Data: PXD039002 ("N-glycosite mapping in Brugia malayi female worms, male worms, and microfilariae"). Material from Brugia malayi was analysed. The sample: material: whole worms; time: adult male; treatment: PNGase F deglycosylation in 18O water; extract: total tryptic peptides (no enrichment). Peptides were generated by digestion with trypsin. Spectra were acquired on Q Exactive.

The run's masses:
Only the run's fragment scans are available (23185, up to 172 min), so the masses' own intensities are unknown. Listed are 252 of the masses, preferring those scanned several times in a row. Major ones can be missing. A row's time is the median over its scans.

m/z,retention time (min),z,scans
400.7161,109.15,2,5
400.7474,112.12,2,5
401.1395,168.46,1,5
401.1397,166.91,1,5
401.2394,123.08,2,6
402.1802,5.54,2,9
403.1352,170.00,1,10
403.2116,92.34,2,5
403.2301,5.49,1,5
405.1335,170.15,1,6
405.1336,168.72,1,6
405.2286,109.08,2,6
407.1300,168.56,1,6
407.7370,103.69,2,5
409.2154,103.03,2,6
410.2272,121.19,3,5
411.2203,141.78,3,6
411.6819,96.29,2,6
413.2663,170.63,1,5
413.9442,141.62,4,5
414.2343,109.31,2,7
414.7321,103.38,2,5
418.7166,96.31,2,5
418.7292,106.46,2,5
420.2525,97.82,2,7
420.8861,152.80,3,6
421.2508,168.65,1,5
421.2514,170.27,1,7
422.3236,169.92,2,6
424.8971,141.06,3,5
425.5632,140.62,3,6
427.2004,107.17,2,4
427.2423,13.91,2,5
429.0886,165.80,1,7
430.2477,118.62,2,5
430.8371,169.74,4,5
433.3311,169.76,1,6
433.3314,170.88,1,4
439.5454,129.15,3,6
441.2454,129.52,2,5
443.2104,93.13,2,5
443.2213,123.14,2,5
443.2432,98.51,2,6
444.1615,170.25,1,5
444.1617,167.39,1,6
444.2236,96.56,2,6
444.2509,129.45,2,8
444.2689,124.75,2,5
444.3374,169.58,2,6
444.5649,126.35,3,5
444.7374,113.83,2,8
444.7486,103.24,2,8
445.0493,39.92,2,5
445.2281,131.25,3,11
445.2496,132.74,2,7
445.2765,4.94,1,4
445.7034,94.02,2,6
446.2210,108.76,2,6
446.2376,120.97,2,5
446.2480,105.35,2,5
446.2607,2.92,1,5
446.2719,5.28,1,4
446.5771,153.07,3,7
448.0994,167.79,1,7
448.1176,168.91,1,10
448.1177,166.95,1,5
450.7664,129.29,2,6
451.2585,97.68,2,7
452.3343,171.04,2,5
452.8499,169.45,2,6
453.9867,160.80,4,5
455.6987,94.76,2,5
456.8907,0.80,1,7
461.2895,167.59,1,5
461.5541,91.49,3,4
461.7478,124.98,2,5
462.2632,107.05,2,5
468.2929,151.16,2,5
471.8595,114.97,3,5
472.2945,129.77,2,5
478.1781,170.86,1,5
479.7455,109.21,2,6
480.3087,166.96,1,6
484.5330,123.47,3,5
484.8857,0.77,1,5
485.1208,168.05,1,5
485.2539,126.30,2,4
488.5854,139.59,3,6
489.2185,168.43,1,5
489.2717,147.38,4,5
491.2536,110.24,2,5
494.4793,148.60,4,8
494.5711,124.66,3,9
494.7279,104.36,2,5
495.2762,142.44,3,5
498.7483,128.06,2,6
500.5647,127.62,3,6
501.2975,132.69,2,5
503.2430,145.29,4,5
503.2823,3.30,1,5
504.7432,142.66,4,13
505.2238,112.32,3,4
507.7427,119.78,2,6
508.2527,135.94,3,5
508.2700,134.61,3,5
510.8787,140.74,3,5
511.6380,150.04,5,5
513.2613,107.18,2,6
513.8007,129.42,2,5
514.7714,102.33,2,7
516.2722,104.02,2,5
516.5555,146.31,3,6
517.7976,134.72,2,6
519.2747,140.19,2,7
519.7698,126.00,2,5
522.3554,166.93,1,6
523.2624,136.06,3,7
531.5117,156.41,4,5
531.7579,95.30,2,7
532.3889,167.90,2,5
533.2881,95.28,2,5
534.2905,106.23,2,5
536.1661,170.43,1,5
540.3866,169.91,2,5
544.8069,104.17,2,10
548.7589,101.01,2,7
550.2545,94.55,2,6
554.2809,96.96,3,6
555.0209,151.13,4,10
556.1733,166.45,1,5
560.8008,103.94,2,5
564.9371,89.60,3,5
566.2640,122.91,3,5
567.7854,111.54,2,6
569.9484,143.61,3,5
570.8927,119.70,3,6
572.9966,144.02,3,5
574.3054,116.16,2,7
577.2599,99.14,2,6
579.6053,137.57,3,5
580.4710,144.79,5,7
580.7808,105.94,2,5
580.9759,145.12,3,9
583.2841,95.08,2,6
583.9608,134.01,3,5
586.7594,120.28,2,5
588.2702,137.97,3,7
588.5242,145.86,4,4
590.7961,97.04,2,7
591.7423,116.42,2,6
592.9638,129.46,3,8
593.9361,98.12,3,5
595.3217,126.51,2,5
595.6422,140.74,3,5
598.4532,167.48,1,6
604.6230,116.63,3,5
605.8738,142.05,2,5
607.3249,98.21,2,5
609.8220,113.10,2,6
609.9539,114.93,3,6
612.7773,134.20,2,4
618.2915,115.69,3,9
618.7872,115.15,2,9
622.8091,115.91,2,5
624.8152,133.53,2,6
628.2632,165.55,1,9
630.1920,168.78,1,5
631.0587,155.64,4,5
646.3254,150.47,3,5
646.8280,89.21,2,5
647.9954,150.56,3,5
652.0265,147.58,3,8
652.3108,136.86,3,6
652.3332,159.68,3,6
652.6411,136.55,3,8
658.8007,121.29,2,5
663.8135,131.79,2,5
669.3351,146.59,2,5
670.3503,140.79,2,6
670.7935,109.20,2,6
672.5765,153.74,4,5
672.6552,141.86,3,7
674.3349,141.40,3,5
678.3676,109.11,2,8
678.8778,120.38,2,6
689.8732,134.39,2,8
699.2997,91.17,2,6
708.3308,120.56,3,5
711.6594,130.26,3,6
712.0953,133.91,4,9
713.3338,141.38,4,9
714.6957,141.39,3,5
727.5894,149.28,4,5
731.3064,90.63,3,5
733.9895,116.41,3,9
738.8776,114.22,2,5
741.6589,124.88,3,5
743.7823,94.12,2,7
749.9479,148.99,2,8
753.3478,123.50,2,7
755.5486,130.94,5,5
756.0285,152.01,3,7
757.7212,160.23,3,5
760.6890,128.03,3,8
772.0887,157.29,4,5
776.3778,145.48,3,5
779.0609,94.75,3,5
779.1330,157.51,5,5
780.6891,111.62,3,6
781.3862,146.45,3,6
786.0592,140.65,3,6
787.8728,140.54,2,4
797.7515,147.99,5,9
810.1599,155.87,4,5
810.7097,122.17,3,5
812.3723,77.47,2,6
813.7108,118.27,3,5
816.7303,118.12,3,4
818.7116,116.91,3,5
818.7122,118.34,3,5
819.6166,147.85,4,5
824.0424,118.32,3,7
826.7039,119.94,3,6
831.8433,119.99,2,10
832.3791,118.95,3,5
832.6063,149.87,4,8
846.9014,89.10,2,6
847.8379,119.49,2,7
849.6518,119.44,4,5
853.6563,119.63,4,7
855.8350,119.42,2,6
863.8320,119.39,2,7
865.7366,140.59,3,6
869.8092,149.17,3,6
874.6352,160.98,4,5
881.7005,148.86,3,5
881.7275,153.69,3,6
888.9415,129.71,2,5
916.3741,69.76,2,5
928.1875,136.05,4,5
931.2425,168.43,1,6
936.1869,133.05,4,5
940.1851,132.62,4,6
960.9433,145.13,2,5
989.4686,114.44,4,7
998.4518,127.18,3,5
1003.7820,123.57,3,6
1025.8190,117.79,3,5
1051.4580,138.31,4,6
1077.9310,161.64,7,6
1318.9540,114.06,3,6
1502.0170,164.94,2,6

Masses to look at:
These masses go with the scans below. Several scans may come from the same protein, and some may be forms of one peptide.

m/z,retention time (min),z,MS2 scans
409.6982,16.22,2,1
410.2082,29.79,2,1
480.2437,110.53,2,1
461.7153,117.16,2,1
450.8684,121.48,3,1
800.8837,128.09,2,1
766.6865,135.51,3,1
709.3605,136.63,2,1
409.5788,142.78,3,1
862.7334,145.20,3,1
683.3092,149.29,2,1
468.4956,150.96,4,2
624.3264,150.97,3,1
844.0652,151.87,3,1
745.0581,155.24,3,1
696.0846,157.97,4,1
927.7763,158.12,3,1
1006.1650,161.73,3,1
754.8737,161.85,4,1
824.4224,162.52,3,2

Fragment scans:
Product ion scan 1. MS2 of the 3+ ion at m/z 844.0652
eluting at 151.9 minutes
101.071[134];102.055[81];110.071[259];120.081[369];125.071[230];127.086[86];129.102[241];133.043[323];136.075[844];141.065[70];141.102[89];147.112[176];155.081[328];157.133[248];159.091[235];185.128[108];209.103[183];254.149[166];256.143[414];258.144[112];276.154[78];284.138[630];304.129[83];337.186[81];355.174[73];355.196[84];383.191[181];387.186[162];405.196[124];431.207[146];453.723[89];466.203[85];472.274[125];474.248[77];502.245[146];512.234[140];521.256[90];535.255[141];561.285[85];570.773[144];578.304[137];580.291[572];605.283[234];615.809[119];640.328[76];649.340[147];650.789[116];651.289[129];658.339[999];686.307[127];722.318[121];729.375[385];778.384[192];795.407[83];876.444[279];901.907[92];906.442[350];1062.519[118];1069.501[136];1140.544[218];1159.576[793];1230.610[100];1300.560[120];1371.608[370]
Ion assignments:
147.11  y(1)
276.15  y(2)
405.20  y(3)
561.29  y(5)
658.34  y(6)
729.38  y(7)
876.44  y(8)
1062.52  y(9)
1159.58  y(10)
580.29  y(10)++
1230.61  y(11)
615.81  y(11)++
185.13  b(2)
578.30  b(6)
649.34  b(7)
778.38  b(8)
906.44  b(9)
453.72  b(9)++
1069.50  b(10)
535.26  b(10)++
1140.54  b(11)
570.77  b(11)++
1300.56  b(12)
650.79  b(12)++
1371.61  b(13)
686.31  b(13)++
129.10  y(1)-H2O
258.14  y(2)-H2O
387.19  y(3)-H2O
640.33  y(6)-H2O
157.13  a(2)
127.09  int. PG-CO
155.08  int. PG
209.10  int. AH
254.15  int. PGV
256.14  int. PW-CO
284.14  int. PW
355.17  int. APW
383.19  int. PGVE
431.21  int. PWF
466.20  int. HAEQ
502.25  int. APWF
512.23  int. PGVEE
101.07  immonium Q
102.06  immonium E
110.07  immonium H
120.08  immonium F
133.04  immonium C(cam)
136.08  immonium Y
159.09  immonium W
651.29  b(12)++ iso1
First choice: ALGQAHAEQYAC[Carbamidomethyl]APWFAPGVEEK 99%
From: Immunoglobulin I-set domain containing protein (Bm2092, A0A4E9FFJ6)

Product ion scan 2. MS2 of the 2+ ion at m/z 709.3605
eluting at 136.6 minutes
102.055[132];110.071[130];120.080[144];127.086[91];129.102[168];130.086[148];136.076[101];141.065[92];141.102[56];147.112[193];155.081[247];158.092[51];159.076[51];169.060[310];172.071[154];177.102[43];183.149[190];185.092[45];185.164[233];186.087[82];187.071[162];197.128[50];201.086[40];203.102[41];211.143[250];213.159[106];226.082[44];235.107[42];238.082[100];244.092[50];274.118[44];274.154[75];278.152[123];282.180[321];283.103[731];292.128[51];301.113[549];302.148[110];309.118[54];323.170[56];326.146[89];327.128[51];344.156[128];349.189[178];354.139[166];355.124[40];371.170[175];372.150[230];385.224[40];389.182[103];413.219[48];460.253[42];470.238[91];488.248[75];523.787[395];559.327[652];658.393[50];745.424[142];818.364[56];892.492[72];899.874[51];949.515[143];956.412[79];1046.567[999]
Ion assignments:
147.11  y(1)
278.15  y(2)
349.19  y(3)
559.33  y(5)
658.39  y(6)
745.42  y(7)
892.49  y(8)
949.52  y(9)
1046.57  y(10)
523.79  y(10)++
187.07  b(2)
301.11  b(3)
372.15  b(4)
129.10  y(1)-H2O
130.09  y(1)-NH3
169.06  b(2)-H2O
283.10  b(3)-H2O
354.14  b(4)-H2O
355.12  b(4)-NH3
102.06  a(1)
159.08  a(2)
344.16  a(4)
127.09  int. PG-CO
155.08  int. PG
158.09  int. NA-CO
172.07  int. GN
183.15  int. PL-CO
186.09  int. NA
197.13  int. VP
211.14  int. PL
235.11  int. FS
274.12  int. GFS-H2O
282.18  int. PLA
292.13  int. GFS
302.15  int. PGF
389.18  int. PGFS
413.22  int. PLAM
488.25  int. PGFSV
120.08  immonium F
First choice: EGNAPGFSVPLAMK 99%
From: Immunoglobulin I-set domain containing protein (Bm2092, A0A4E9FFJ6)

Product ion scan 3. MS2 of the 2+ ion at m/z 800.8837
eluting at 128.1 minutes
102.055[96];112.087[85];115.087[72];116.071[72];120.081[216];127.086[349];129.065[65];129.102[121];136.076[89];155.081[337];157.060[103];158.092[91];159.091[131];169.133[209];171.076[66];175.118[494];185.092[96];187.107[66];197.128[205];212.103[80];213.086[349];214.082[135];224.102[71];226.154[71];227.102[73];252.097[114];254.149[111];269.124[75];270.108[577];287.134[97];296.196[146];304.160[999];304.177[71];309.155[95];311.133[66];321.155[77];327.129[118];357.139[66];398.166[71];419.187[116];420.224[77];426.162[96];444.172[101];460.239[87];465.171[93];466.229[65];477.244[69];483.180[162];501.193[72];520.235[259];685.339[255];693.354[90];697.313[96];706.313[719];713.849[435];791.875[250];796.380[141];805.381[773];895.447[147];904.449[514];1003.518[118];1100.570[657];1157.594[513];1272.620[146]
Ion assignments:
175.12  y(1)
304.16  y(2)
419.19  y(3)
520.24  y(4)
706.31  y(5)
805.38  y(6)
904.45  y(7)
1003.52  y(8)
1100.57  y(9)
1157.59  y(10)
1272.62  y(11)
685.34  y(12)++
713.85  y(13)++
444.17  b(5)
501.19  b(6)
697.31  b(8)
796.38  b(9)
895.45  b(10)
158.09  y(1)-NH3
287.13  y(2)-NH3
157.06  b(2)-H2O
214.08  b(3)-H2O
311.13  b(4)-H2O
426.16  b(5)-H2O
483.18  b(6)-H2O
791.88  parent-H2O++
127.09  int. GP-CO
155.08  int. GP
169.13  int. PV-CO
185.09  int. PD-CO
197.13  int. PV
213.09  int. PD
254.15  int. GPV
270.11  int. GPD
296.20  int. PVV
327.13  int. GPDG
357.14  int. SGPD
466.23  int. PDGPV
102.06  immonium E
112.09  immonium R-NH3
159.09  immonium W
First choice: SSGPDGPVVVWTDER 99%
From: Immunoglobulin I-set domain containing protein (Bm2092, A0A4E9FFJ6)

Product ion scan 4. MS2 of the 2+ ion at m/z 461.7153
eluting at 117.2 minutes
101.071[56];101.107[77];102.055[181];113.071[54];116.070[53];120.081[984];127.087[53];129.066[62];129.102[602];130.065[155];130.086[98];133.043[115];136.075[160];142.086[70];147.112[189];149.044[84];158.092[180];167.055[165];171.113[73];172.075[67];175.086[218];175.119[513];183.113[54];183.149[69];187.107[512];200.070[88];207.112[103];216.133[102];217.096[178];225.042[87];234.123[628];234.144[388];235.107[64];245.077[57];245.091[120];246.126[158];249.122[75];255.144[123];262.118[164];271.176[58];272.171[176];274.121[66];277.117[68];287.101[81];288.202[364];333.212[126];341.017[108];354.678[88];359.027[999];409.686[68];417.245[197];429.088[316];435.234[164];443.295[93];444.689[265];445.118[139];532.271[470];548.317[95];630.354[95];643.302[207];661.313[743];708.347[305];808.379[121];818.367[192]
Ion assignments:
175.12  y(1)
288.20  y(2)
417.25  y(3)
532.27  y(4)
661.31  y(5)
808.38  y(6)
262.12  b(2)
158.09  y(1)-NH3
271.18  y(2)-NH3
643.30  y(5)-H2O
245.09  b(2)-NH3
234.12  a(2)
102.06  immonium E
120.08  immonium F
First choice: NFEDEIR 99%
From: Immunoglobulin I-set domain containing protein (Bm2092, A0A4E9FFJ6)

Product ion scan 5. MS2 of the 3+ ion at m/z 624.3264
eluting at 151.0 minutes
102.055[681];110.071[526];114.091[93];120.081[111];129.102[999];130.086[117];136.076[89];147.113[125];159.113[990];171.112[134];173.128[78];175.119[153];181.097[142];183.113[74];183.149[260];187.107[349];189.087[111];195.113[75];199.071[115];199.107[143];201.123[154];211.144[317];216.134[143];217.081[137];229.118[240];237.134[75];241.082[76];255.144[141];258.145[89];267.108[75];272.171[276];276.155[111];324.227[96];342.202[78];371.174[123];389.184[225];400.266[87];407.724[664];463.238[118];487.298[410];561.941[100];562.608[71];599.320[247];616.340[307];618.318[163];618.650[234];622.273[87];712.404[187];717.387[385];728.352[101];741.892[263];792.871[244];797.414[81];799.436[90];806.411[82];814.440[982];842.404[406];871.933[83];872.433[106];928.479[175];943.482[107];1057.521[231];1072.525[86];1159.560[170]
Ion assignments:
175.12  y(1)
272.17  y(2)
400.27  y(3)
487.30  y(4)
616.34  y(5)
717.39  y(6)
814.44  y(7)
407.72  y(7)++
943.48  y(8)
1072.53  y(9)
1159.56  y(10)
741.89  y(13)++
806.41  y(14)++
871.93  y(15)++
389.18  b(3)
599.32  b(5)
712.40  b(6)
799.44  b(7)
928.48  b(8)
1057.52  b(9)
255.14  y(2)-NH3
797.41  y(7)-NH3
463.24  y(8)-H2O++
371.17  b(3)-H2O
618.32  parent-H2O+++
618.65  parent-NH3+++
171.11  int. PT-CO
173.13  int. LS-CO
181.10  int. PT-H2O
183.11  int. LS-H2O
183.15  int. PL-CO
189.09  int. SE-CO
199.07  int. SE-H2O
199.11  int. PT
201.12  int. LS
211.14  int. PL
216.13  int. SK
217.08  int. SE
324.23  int. PLL
102.06  immonium E
872.43  y(15)++ iso1
First choice: KMEPLLSEEPTESKPR 99%
From: Immunoglobulin I-set domain containing protein (Bm2092, A0A4E9FFJ6)

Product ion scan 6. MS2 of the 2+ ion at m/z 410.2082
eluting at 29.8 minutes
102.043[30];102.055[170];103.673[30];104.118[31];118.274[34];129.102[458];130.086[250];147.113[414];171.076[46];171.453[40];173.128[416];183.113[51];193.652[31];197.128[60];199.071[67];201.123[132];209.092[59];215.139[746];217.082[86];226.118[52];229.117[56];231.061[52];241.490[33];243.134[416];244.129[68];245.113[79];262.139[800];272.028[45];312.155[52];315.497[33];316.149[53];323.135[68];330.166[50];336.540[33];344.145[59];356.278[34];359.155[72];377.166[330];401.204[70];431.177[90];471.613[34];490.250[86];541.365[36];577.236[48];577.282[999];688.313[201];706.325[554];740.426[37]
Ion assignments:
147.11  y(1)
262.14  y(2)
377.17  y(3)
490.25  y(4)
577.28  y(5)
706.33  y(6)
243.13  b(2)
330.17  b(3)
129.10  y(1)-H2O
130.09  y(1)-NH3
244.13  y(2)-H2O
245.11  y(2)-NH3
359.16  y(3)-H2O
688.31  y(6)-H2O
312.16  b(3)-H2O
215.14  a(2)
401.20  parent-H2O++
173.13  int. SL-CO
183.11  int. SL-H2O
199.07  int. ES-H2O
201.12  int. SL
217.08  int. ES
229.12  int. LD
231.06  int. DD
316.15  int. SLD
344.15  int. LDD
431.18  int. SLDD
102.06  immonium E
First choice: IESLDDK 50%; or IESIDDK 50%
From: Immunoglobulin I-set domain containing protein (Bm2092, A0A4E9FFJ6)

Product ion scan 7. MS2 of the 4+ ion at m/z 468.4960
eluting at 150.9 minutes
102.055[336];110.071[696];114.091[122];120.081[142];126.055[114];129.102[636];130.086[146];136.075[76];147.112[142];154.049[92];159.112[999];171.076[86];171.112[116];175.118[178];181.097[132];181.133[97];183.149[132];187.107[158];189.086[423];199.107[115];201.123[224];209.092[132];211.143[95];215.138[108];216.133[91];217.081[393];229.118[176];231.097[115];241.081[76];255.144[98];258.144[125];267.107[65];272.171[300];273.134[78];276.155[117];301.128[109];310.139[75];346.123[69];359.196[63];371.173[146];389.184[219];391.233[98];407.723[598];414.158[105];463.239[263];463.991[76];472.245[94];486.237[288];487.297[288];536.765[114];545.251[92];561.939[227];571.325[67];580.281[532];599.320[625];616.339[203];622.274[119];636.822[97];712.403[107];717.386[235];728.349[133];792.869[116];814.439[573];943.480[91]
The same neutral mass as scan 5, at another charge and at about the same time. The peaks in common include scan 5's y(1), y(2), y(4), y(5), y(6), y(7), y(7)++ and y(8).
Ion assignments:
175.12  y(1)
272.17  y(2)
487.30  y(4)
616.34  y(5)
717.39  y(6)
359.20  y(6)++
814.44  y(7)
407.72  y(7)++
943.48  y(8)
472.25  y(8)++
536.77  y(9)++
580.28  y(10)++
636.82  y(11)++
389.18  b(3)
486.24  b(4)
599.32  b(5)
712.40  b(6)
255.14  y(2)-NH3
463.24  y(8)-H2O++
371.17  b(3)-H2O
571.33  a(5)
463.99  parent-H2O++++
171.11  int. PT-CO
181.10  int. PT-H2O
183.15  int. PL-CO
189.09  int. SE-CO
199.11  int. PT
201.12  int. LS
211.14  int. PL
216.13  int. SK
217.08  int. SE
231.10  int. TE
346.12  int. SEE
102.06  immonium E
First choice: KMEPLLSEEPTESKPR 99%
From: Immunoglobulin I-set domain containing protein (Bm2092, A0A4E9FFJ6)

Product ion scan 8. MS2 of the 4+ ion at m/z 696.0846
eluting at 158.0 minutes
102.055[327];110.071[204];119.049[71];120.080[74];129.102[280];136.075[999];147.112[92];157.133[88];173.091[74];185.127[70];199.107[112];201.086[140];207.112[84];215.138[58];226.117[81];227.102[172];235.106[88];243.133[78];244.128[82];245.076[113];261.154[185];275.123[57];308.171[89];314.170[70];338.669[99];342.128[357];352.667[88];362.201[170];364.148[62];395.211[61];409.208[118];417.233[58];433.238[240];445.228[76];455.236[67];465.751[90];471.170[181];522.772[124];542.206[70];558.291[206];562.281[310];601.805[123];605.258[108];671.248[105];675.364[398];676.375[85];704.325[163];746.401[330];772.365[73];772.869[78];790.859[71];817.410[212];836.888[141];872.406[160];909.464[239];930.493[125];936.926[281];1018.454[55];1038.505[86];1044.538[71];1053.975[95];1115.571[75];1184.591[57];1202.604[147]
Ion assignments:
147.11  y(1)
261.15  y(2)
362.20  y(3)
433.24  y(4)
562.28  y(5)
675.36  y(6)
746.40  y(7)
909.46  y(8)
455.24  y(8)++
1038.51  y(9)
308.17  b(3)
445.23  b(4)
605.26  b(5)
704.33  b(6)
352.67  b(6)++
817.41  b(7)
409.21  b(7)++
930.49  b(8)
465.75  b(8)++
1044.54  b(9)
522.77  b(9)++
1115.57  b(10)
558.29  b(10)++
1202.60  b(11)
601.81  b(11)++
772.37  b(14)++
836.89  b(15)++
872.41  b(16)++
936.93  b(17)++
1018.45  b(18)++
1053.98  b(19)++
129.10  y(1)-H2O
244.13  y(2)-NH3
173.09  y(3)-NH3++
1184.59  b(11)-H2O
417.23  a(4)
157.13  int. AL-CO
185.13  int. AL
199.11  int. PE-CO
201.09  int. EA
207.11  int. YA-CO
215.14  int. LE-CO
227.10  int. PE
235.11  int. YA
243.13  int. LE
245.08  int. ED
275.12  int. HH
314.17  int. ALE
342.13  int. PED
364.15  int. AEY
471.17  int. PEDE
542.21  int. PEDEA
671.25  int. PEDEAE
102.06  immonium E
110.07  immonium H
136.08  immonium Y
772.87  b(14)++ iso1
First choice: GIHHC[Carbamidomethyl]VILNASPEDEAEYALEATNK 99%
From: Immunoglobulin I-set domain containing protein (Bm2092, A0A4E9FFJ6)

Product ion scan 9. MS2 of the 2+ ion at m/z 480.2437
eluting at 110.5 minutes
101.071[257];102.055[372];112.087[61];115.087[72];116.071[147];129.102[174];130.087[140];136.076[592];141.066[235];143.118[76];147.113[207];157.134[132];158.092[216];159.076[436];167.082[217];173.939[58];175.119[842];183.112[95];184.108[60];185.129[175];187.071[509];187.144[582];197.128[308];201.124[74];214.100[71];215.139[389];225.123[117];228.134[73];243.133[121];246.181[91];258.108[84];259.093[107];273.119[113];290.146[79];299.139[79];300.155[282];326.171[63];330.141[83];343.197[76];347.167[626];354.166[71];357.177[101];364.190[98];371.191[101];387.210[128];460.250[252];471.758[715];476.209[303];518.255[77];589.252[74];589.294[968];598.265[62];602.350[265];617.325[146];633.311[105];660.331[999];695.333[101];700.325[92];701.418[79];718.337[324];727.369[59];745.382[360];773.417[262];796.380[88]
Ion assignments:
175.12  y(1)
290.15  y(2)
347.17  y(3)
476.21  y(4)
589.29  y(5)
660.33  y(6)
773.42  y(7)
387.21  y(7)++
187.07  b(2)
300.16  b(3)
371.19  b(4)
158.09  y(1)-NH3
273.12  y(2)-NH3
330.14  y(3)-NH3
159.08  a(2)
343.20  a(4)
157.13  int. IA-CO
185.13  int. IA
215.14  int. EI-CO
225.12  int. EI-H2O
243.13  int. EI
102.06  immonium E
112.09  immonium R-NH3
First choice: GEIALEGDR 99%
From: Immunoglobulin I-set domain containing protein (Bm2092, A0A4E9FFJ6)

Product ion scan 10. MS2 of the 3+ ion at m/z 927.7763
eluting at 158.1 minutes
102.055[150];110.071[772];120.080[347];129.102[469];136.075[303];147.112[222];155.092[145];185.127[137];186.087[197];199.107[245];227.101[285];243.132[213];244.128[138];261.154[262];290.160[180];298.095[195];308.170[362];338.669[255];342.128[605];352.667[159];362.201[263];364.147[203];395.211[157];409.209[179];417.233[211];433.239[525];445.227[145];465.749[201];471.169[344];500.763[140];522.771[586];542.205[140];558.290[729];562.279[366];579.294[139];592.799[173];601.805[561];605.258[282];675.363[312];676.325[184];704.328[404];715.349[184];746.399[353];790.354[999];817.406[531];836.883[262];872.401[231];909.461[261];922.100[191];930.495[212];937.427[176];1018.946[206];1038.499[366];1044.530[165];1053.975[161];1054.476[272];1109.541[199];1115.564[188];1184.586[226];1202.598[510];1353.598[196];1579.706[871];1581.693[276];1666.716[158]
The same neutral mass as scan 8, at another charge and at about the same time. Shared peaks include scan 8's y(2), y(3), y(4), y(5), y(6), y(7), y(8) and y(9).
Ion assignments:
147.11  y(1)
261.15  y(2)
362.20  y(3)
433.24  y(4)
562.28  y(5)
675.36  y(6)
746.40  y(7)
909.46  y(8)
1038.50  y(9)
1109.54  y(10)
1353.60  y(12)
1579.71  y(14)
790.35  y(14)++
1666.72  y(15)
308.17  b(3)
445.23  b(4)
605.26  b(5)
704.33  b(6)
352.67  b(6)++
817.41  b(7)
409.21  b(7)++
930.50  b(8)
465.75  b(8)++
1044.53  b(9)
522.77  b(9)++
1115.56  b(10)
558.29  b(10)++
1202.60  b(11)
601.81  b(11)++
836.88  b(15)++
872.40  b(16)++
1053.98  b(19)++
129.10  y(1)-H2O
244.13  y(2)-NH3
290.16  b(3)-H2O
1184.59  b(11)-H2O
592.80  b(11)-H2O++
417.23  a(4)
922.10  parent-NH3+++
185.13  int. AL
186.09  int. NA
199.11  int. PE-CO
227.10  int. PE
243.13  int. LE
298.10  int. HC[Carbamidomethyl]
342.13  int. PED
364.15  int. AEY
471.17  int. PEDE
542.21  int. PEDEA
102.06  immonium E
110.07  immonium H
136.08  immonium Y
1054.48  b(19)++ iso1
First choice: GIHHC[Carbamidomethyl]VILNASPEDEAEYALEATNK 99%
From: Immunoglobulin I-set domain containing protein (Bm2092, A0A4E9FFJ6)

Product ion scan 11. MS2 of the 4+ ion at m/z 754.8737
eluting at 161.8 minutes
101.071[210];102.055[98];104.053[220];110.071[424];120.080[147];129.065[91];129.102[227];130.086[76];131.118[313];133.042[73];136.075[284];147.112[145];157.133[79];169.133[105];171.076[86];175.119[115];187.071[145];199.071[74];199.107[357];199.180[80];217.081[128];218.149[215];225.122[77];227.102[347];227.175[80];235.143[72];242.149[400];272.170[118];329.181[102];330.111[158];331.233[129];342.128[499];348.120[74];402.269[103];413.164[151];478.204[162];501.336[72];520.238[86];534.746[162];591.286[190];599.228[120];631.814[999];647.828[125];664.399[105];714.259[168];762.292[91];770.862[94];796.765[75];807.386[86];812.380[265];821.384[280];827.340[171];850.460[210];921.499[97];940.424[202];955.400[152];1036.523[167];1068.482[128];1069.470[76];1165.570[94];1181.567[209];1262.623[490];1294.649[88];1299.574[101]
Ion assignments:
147.11  y(1)
218.15  y(2)
331.23  y(3)
402.27  y(4)
501.34  y(5)
664.40  y(6)
850.46  y(8)
921.50  y(9)
1036.52  y(10)
1165.57  y(11)
1262.62  y(12)
631.81  y(12)++
242.15  b(2)
329.18  b(3)
955.40  b(10)
478.20  b(10)++
1068.48  b(11)
534.75  b(11)++
1181.57  b(12)
591.29  b(12)++
1294.65  b(13)
647.83  b(13)++
770.86  b(15)++
821.38  b(16)++
129.10  y(1)-H2O
130.09  y(1)-NH3
225.12  b(2)-NH3
812.38  b(16)-H2O++
129.07  int. AG
187.07  int. DA
199.07  int. DT-H2O
199.11  int. PE-CO
199.18  int. II-CO
217.08  int. DT
227.10  int. PE
227.18  int. II
330.11  int. MDT-H2O
342.13  int. PED
348.12  int. MDT
413.16  int. PEDA
599.23  int. PEDAGE
101.07  immonium Q
102.06  immonium E
104.05  immonium M
110.07  immonium H
133.04  immonium C(cam)
136.08  immonium Y
First choice: IQSC[Carbamidomethyl]GGGSHAIIIMDTLPEDAGEYVAIAK 99%
From: Immunoglobulin I-set domain containing protein (Bm2092, A0A4E9FFJ6)

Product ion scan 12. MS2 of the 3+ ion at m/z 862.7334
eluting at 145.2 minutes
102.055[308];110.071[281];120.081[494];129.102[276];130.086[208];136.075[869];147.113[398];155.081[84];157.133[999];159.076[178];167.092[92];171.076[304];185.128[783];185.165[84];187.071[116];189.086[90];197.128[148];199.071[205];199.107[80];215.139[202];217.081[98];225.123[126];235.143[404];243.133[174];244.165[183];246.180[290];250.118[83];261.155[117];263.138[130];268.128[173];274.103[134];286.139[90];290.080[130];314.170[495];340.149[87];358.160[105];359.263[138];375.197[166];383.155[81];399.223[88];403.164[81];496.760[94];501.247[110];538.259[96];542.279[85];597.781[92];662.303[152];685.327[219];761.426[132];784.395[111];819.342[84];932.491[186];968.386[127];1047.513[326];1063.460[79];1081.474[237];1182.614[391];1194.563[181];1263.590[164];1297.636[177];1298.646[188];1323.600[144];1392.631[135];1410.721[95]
Ion assignments:
147.11  y(1)
246.18  y(2)
359.26  y(3)
761.43  y(6)
932.49  y(8)
1047.51  y(9)
1263.59  y(11)
1392.63  y(12)
263.14  b(2)
968.39  b(8)
1081.47  b(9)
1194.56  b(10)
597.78  b(10)++
1323.60  b(11)
662.30  b(11)++
129.10  y(1)-H2O
130.09  y(1)-NH3
1063.46  b(9)-H2O
235.14  a(2)
403.16  int. C[Carbamidomethyl]EL
102.06  immonium E
110.07  immonium H
136.08  immonium Y
First choice: VYSYGHC[Carbamidomethyl]TLIESEDGNC[Carbamidomethyl]ELIVK 99%
From: Immunoglobulin I-set domain containing protein (Bm2092, A0A4E9FFJ6)
Looks chimeric with: AIEIDPTSIVFYNNK, 2+, precursor 862.45. Ions: b(2) 185.13, y(2) 261.16, b(3) 314.17, y(3) 375.20, y(4) 538.26, b(5) 542.28, y(5) 685.33, y(6) 784.40, y(10) 1182.61, y(11) 1297.64, y(12) 1410.72

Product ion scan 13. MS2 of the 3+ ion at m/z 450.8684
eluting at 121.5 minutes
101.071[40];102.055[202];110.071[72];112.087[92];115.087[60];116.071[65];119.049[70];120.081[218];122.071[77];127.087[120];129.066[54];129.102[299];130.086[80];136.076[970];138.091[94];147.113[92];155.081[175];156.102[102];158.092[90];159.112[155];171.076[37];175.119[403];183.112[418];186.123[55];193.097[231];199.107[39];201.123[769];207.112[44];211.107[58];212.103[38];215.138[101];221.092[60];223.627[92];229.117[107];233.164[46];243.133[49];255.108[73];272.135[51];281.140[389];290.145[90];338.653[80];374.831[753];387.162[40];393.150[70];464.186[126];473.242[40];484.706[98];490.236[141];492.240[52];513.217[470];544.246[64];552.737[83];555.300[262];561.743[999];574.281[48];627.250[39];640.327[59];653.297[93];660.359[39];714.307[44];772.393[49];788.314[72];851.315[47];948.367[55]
Ion assignments:
175.12  y(1)
290.15  y(2)
223.63  y(3)++
281.14  y(4)++
338.65  y(5)++
484.71  y(7)++
513.22  y(8)++
561.74  y(9)++
374.83  y(9)+++
229.12  b(2)
158.09  y(1)-NH3
272.14  y(2)-H2O
544.25  y(4)-NH3
788.31  y(6)-NH3
552.74  y(9)-H2O++
211.11  b(2)-H2O
102.06  a(1)
201.12  a(2)
127.09  int. PG-CO
155.08  int. PG
193.10  int. GY-CO
221.09  int. GY
387.16  int. DDR
112.09  immonium R-NH3
136.08  immonium Y
First choice: EVPGYEDDRDR 99%
From: Immunoglobulin I-set domain containing protein (Bm2092, A0A4E9FFJ6)

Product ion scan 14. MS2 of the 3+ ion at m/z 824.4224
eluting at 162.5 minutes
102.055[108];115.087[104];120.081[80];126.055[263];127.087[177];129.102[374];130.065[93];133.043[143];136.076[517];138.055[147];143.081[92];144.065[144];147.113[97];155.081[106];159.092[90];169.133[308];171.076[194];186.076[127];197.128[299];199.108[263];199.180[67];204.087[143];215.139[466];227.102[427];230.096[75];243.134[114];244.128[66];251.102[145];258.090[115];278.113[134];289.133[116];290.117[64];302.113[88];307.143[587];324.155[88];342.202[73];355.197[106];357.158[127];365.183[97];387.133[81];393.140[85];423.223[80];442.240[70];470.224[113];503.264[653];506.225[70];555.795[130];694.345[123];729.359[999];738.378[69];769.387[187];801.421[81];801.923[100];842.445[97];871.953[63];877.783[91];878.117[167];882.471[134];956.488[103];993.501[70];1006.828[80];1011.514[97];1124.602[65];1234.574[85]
Ion assignments:
147.11  y(1)
307.14  y(2)
503.26  y(4)
729.36  y(6)
365.18  y(6)++
842.45  y(7)
956.49  y(8)
1234.57  y(10)
243.13  b(2)
1011.51  b(8)
1124.60  b(9)
871.95  b(14)++
129.10  y(1)-H2O
289.13  y(2)-H2O
290.12  y(2)-NH3
694.35  b(6)-H2O
993.50  b(8)-H2O
102.06  a(1)
215.14  a(2)
169.13  int. PV-CO
197.13  int. PV
199.11  int. PE-CO
227.10  int. PE
244.13  int. KD
278.11  int. YN
302.11  int. DW
324.16  int. PEP
342.20  int. LLD
355.20  int. PEK
357.16  int. PVC[Carbamidomethyl]
393.14  int. DYN
423.22  int. PEPV
470.22  int. PEKD
506.23  int. LDYN
769.39  int. PEKDWI
133.04  immonium C(cam)
136.08  immonium Y
159.09  immonium W
First choice: ELPEKDWILLDYNIPEPVC[Carbamidomethyl]K 99%
From: Immunoglobulin I-set domain containing protein (Bm2092, A0A4E9FFJ6)

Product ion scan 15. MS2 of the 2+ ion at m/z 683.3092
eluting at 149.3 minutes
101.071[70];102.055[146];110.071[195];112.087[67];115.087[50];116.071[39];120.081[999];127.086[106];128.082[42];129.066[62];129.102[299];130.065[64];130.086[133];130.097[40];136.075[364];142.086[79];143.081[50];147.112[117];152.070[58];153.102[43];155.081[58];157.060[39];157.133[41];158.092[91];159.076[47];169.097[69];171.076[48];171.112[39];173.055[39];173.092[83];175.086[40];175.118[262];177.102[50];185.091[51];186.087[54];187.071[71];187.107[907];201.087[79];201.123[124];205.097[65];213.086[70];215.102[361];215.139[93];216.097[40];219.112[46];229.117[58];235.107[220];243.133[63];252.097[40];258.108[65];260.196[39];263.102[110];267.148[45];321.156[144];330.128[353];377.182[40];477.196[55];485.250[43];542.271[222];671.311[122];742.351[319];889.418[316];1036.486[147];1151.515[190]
Ion assignments:
175.12  y(1)
485.25  y(3)
542.27  y(4)
671.31  y(5)
742.35  y(6)
889.42  y(7)
1036.49  y(8)
1151.52  y(9)
215.10  b(2)
330.13  b(3)
477.20  b(4)
158.09  y(1)-NH3
321.16  y(2)-NH3
187.11  a(2)
159.08  int. EG-CO
173.09  int. AE-CO
177.10  int. GF-CO
187.07  int. EG
201.09  int. AE
205.10  int. GF
219.11  int. FA
235.11  int. DF-CO
258.11  int. AEG
263.10  int. DF
102.06  immonium E
112.09  immonium R-NH3
120.08  immonium F
136.08  immonium Y
First choice: DVDFFAEGFYR 99%
From: Immunoglobulin I-set domain containing protein (Bm2092, A0A4E9FFJ6)

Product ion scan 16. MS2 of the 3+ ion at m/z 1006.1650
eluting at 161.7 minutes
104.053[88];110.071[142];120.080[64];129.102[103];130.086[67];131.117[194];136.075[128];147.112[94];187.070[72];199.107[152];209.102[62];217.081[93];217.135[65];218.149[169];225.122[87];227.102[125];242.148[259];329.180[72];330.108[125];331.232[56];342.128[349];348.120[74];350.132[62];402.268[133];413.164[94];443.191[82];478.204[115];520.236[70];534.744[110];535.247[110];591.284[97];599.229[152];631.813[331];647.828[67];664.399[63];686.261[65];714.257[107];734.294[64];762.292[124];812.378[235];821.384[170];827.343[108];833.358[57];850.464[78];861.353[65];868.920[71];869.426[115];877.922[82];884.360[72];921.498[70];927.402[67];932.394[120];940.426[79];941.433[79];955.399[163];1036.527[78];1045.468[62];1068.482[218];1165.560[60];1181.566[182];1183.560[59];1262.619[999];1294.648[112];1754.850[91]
Same neutral mass as scan 11, at another charge and at about the same time. The peaks in common include that scan's y(4), y(6), y(8), y(9), y(10), y(11), y(12) and y(12)++.
Ion assignments:
147.11  y(1)
218.15  y(2)
331.23  y(3)
402.27  y(4)
664.40  y(6)
850.46  y(8)
921.50  y(9)
1036.53  y(10)
1165.56  y(11)
1262.62  y(12)
631.81  y(12)++
242.15  b(2)
329.18  b(3)
884.36  b(9)
955.40  b(10)
478.20  b(10)++
1068.48  b(11)
534.74  b(11)++
1181.57  b(12)
591.28  b(12)++
1294.65  b(13)
647.83  b(13)++
821.38  b(16)++
1754.85  b(17)
877.92  b(17)++
129.10  y(1)-H2O
130.09  y(1)-NH3
225.12  b(2)-NH3
812.38  b(16)-H2O++
868.92  b(17)-H2O++
927.40  a(10)
187.07  int. DA
199.11  int. PE-CO
209.10  int. HA
217.08  int. DT
227.10  int. PE
330.11  int. MDT-H2O
342.13  int. PED
348.12  int. MDT
350.13  int. GEY
413.16  int. PEDA
599.23  int. PEDAGE
104.05  immonium M
110.07  immonium H
136.08  immonium Y
535.25  b(11)++ iso1
869.43  b(17)-H2O++ iso1
First choice: IQSC[Carbamidomethyl]GGGSHAIIIMDTLPEDAGEYVAIAK 99%
From: Immunoglobulin I-set domain containing protein (Bm2092, A0A4E9FFJ6)

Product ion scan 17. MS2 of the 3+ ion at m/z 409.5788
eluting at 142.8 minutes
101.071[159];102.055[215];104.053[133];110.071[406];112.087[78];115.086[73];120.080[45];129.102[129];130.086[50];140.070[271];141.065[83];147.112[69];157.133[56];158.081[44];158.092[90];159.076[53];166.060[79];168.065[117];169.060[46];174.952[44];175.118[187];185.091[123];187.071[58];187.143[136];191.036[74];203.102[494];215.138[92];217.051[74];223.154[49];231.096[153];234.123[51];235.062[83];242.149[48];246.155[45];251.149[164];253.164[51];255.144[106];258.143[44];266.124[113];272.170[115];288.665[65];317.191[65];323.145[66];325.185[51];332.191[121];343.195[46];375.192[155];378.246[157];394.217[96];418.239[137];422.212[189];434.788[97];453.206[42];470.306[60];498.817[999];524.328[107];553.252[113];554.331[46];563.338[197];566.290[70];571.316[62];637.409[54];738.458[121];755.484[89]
Ion assignments:
175.12  y(1)
272.17  y(2)
755.48  y(6)
378.25  y(6)++
434.79  y(7)++
470.31  y(8)++
498.82  y(9)++
563.34  y(10)++
231.10  b(2)
158.09  y(1)-NH3
255.14  y(2)-NH3
524.33  y(4)-NH3
637.41  y(5)-NH3
738.46  y(6)-NH3
554.33  y(10)-H2O++
203.10  a(2)
242.15  int. GAI
343.20  int. GAIT
102.06  immonium E
112.09  immonium R-NH3
First choice: TEGAITIIRPR 99%
From: Immunoglobulin I-set domain containing protein (Bm2092, A0A4E9FFJ6)

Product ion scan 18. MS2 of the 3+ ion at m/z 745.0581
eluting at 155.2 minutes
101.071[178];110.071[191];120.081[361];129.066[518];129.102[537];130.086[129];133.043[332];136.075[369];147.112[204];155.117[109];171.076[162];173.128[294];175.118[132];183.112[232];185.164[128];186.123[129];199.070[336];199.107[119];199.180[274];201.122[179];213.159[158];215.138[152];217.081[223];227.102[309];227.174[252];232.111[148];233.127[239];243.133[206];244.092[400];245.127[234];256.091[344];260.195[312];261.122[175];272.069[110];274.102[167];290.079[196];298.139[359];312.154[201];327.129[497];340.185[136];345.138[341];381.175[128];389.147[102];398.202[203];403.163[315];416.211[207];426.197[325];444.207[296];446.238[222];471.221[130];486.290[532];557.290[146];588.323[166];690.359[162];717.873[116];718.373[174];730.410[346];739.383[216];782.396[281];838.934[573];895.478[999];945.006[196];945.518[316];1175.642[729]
Ion assignments:
147.11  y(1)
260.20  y(2)
486.29  y(4)
730.41  y(6)
1175.64  y(10)
588.32  y(10)++
717.87  y(12)++
782.40  y(13)++
838.93  y(14)++
895.48  y(15)++
945.01  y(16)++
129.07  b(2)
244.09  b(3)
345.14  b(4)
444.21  b(5)
557.29  b(6)
129.10  y(1)-H2O
130.09  y(1)-NH3
327.13  b(4)-H2O
426.20  b(5)-H2O
101.07  a(2)
416.21  a(5)
739.38  parent-NH3+++
173.13  int. TV-CO
183.11  int. TV-H2O
185.16  int. VI-CO
186.12  int. GK
199.07  int. DT-H2O
199.11  int. PE-CO
199.18  int. IL-CO
201.12  int. TV
213.16  int. VI
215.14  int. LE-CO
217.08  int. DT
227.10  int. PE
227.17  int. IL
233.13  int. PY-CO
243.13  int. LE
245.13  int. PF
256.09  int. GDT-H2O
261.12  int. PY
272.07  int. EC[Carbamidomethyl]-H2O
274.10  int. GDT
290.08  int. EC[Carbamidomethyl]
340.19  int. PEI
389.15  int. EC[Carbamidomethyl]V
403.16  int. LEC[Carbamidomethyl]
446.24  int. PYGK
471.22  int. PFPE
690.36  int. PYGKPF
120.08  immonium F
133.04  immonium C(cam)
136.08  immonium Y
718.37  y(12)++ iso1
First choice: AGDTVILEC[Carbamidomethyl]VPYGKPFPEIK 99%
From: Immunoglobulin I-set domain containing protein (Bm2092, A0A4E9FFJ6)

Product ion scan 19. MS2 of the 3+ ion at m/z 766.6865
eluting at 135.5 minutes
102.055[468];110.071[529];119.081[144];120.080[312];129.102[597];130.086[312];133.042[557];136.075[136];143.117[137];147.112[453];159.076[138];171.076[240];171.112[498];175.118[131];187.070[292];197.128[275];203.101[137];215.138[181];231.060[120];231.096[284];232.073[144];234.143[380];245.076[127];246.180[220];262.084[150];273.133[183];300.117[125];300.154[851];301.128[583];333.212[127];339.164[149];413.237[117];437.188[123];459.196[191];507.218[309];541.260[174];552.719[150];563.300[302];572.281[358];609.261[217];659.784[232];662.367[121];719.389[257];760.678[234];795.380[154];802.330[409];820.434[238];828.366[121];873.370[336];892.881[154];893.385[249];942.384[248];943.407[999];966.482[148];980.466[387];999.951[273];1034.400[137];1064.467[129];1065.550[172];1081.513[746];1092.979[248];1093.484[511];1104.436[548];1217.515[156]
Ion assignments:
147.11  y(1)
234.14  y(2)
333.21  y(3)
795.38  y(7)
828.37  y(14)++
892.88  y(15)++
943.41  y(16)++
999.95  y(17)++
1064.47  y(18)++
1092.98  y(19)++
171.11  b(2)
300.15  b(3)
413.24  b(4)
129.10  y(1)-H2O
130.09  y(1)-NH3
143.12  a(2)
760.68  parent-H2O+++
102.06  immonium E
120.08  immonium F
893.39  y(15)++ iso1
1093.48  y(19)++ iso1
First choice: LGEITEEDEEKTEADEFVSK 99%
From: Immunoglobulin I-set domain containing protein (Bm2092, A0A4E9FFJ6)

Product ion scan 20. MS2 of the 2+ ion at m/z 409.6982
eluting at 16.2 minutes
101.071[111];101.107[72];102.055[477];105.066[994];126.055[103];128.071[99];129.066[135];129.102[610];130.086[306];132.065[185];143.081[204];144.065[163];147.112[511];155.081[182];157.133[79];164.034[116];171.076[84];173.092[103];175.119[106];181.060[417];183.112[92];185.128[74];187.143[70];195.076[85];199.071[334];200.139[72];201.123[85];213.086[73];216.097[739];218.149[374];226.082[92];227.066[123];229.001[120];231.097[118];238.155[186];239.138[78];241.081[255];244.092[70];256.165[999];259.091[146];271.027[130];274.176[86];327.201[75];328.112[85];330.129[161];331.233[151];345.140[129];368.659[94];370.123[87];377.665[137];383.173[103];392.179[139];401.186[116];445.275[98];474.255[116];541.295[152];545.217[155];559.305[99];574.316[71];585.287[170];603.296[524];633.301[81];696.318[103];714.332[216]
Ion assignments:
147.11  y(1)
218.15  y(2)
331.23  y(3)
445.28  y(4)
574.32  y(5)
129.10  y(1)-H2O
130.09  y(1)-NH3
200.14  y(2)-H2O
201.12  y(2)-NH3
227.07  b(2)-H2O
102.06  a(1)
401.19  parent-NH3++
101.11  immonium K
First choice: EDENIAK 99%
From: Immunoglobulin I-set domain containing protein (Bm2092, A0A4E9FFJ6)

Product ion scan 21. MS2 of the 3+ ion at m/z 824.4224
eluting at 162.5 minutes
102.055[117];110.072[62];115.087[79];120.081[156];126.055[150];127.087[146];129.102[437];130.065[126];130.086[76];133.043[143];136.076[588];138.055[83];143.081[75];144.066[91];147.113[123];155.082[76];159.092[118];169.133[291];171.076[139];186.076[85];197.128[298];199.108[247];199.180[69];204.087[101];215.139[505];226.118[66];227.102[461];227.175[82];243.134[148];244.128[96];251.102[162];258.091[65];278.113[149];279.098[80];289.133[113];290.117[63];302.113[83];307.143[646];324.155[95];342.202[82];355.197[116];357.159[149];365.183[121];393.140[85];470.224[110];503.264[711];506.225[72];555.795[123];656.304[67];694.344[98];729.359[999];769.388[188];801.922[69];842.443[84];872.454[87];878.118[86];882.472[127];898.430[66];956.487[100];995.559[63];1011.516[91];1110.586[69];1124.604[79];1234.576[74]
The same precursor as scan 14 and at about the same time. Shared peaks include that scan's y(1), y(2), y(4), y(6), y(6)++, y(7), y(8) and y(10).
Ion assignments:
147.11  y(1)
307.14  y(2)
503.26  y(4)
729.36  y(6)
365.18  y(6)++
842.44  y(7)
956.49  y(8)
1234.58  y(10)
243.13  b(2)
898.43  b(7)
1011.52  b(8)
1124.60  b(9)
129.10  y(1)-H2O
130.09  y(1)-NH3
289.13  y(2)-H2O
290.12  y(2)-NH3
694.34  b(6)-H2O
102.06  a(1)
215.14  a(2)
169.13  int. PV-CO
197.13  int. PV
199.11  int. PE-CO
199.18  int. IL-CO
227.10  int. PE
227.18  int. IL
244.13  int. KD
251.10  int. DY-CO
278.11  int. YN
279.10  int. DY
302.11  int. DW
324.16  int. PEP
342.20  int. LLD
355.20  int. PEK
357.16  int. PVC[Carbamidomethyl]
393.14  int. DYN
470.22  int. PEKD
506.23  int. LDYN
656.30  int. PEKDW
769.39  int. PEKDWI
133.04  immonium C(cam)
136.08  immonium Y
159.09  immonium W
First choice: ELPEKDWILLDYNIPEPVC[Carbamidomethyl]K 99%
From: Immunoglobulin I-set domain containing protein (Bm2092, A0A4E9FFJ6)

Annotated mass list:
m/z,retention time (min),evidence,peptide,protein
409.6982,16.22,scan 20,EDENIAK,Immunoglobulin I-set domain containing protein (A0A4E9FFJ6)
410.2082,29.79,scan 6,IESLDDK (I or L uncertain),Immunoglobulin I-set domain containing protein (A0A4E9FFJ6)
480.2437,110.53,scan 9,GEIALEGDR,Immunoglobulin I-set domain containing protein (A0A4E9FFJ6)
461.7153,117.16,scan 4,NFEDEIR,Immunoglobulin I-set domain containing protein (A0A4E9FFJ6)
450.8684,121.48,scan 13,EVPGYEDDRDR,Immunoglobulin I-set domain containing protein (A0A4E9FFJ6)
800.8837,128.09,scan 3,SSGPDGPVVVWTDER,Immunoglobulin I-set domain containing protein (A0A4E9FFJ6)
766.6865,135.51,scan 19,LGEITEEDEEKTEADEFVSK,Immunoglobulin I-set domain containing protein (A0A4E9FFJ6)
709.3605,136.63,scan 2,EGNAPGFSVPLAMK,Immunoglobulin I-set domain containing protein (A0A4E9FFJ6)
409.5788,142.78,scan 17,TEGAITIIRPR,Immunoglobulin I-set domain containing protein (A0A4E9FFJ6)
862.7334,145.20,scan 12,VYSYGHC[Carbamidomethyl]TLIESEDGNC[Carbamidomethyl]ELIVK,Immunoglobulin I-set domain containing protein (A0A4E9FFJ6)
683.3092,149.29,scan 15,DVDFFAEGFYR,Immunoglobulin I-set domain containing protein (A0A4E9FFJ6)
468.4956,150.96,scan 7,KMEPLLSEEPTESKPR,Immunoglobulin I-set domain containing protein (A0A4E9FFJ6)
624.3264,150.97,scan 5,KMEPLLSEEPTESKPR,Immunoglobulin I-set domain containing protein (A0A4E9FFJ6)
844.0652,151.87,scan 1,ALGQAHAEQYAC[Carbamidomethyl]APWFAPGVEEK,Immunoglobulin I-set domain containing protein (A0A4E9FFJ6)
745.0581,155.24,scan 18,AGDTVILEC[Carbamidomethyl]VPYGKPFPEIK,Immunoglobulin I-set domain containing protein (A0A4E9FFJ6)
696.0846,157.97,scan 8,GIHHC[Carbamidomethyl]VILNASPEDEAEYALEATNK,Immunoglobulin I-set domain containing protein (A0A4E9FFJ6)
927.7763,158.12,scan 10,GIHHC[Carbamidomethyl]VILNASPEDEAEYALEATNK,Immunoglobulin I-set domain containing protein (A0A4E9FFJ6)
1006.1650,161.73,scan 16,IQSC[Carbamidomethyl]GGGSHAIIIMDTLPEDAGEYVAIAK,Immunoglobulin I-set domain containing protein (A0A4E9FFJ6)
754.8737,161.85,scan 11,IQSC[Carbamidomethyl]GGGSHAIIIMDTLPEDAGEYVAIAK,Immunoglobulin I-set domain containing protein (A0A4E9FFJ6)
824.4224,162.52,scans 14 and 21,ELPEKDWILLDYNIPEPVC[Carbamidomethyl]K,Immunoglobulin I-set domain containing protein (A0A4E9FFJ6)

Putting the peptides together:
- Scans 1, 2, 3, 4, 5, 6, 7, 8, 9, 10, 11, 12, 13, 14, 15, 16, 17, 18, 19, 20 and 21: 17 peptides of Immunoglobulin I-set domain containing protein (Bm2092, A0A4E9FFJ6). These scans cover residues 5494-5515, 5554-5574, 5578-5597, 5613-5619, 5627-5637, 5651-5659, 5665-5680, 5721-5760, 5766-5787, 5842-5870, 5961-5980, 6039-6061, 6963-6969 and 7237-7256 of its 7570 residues.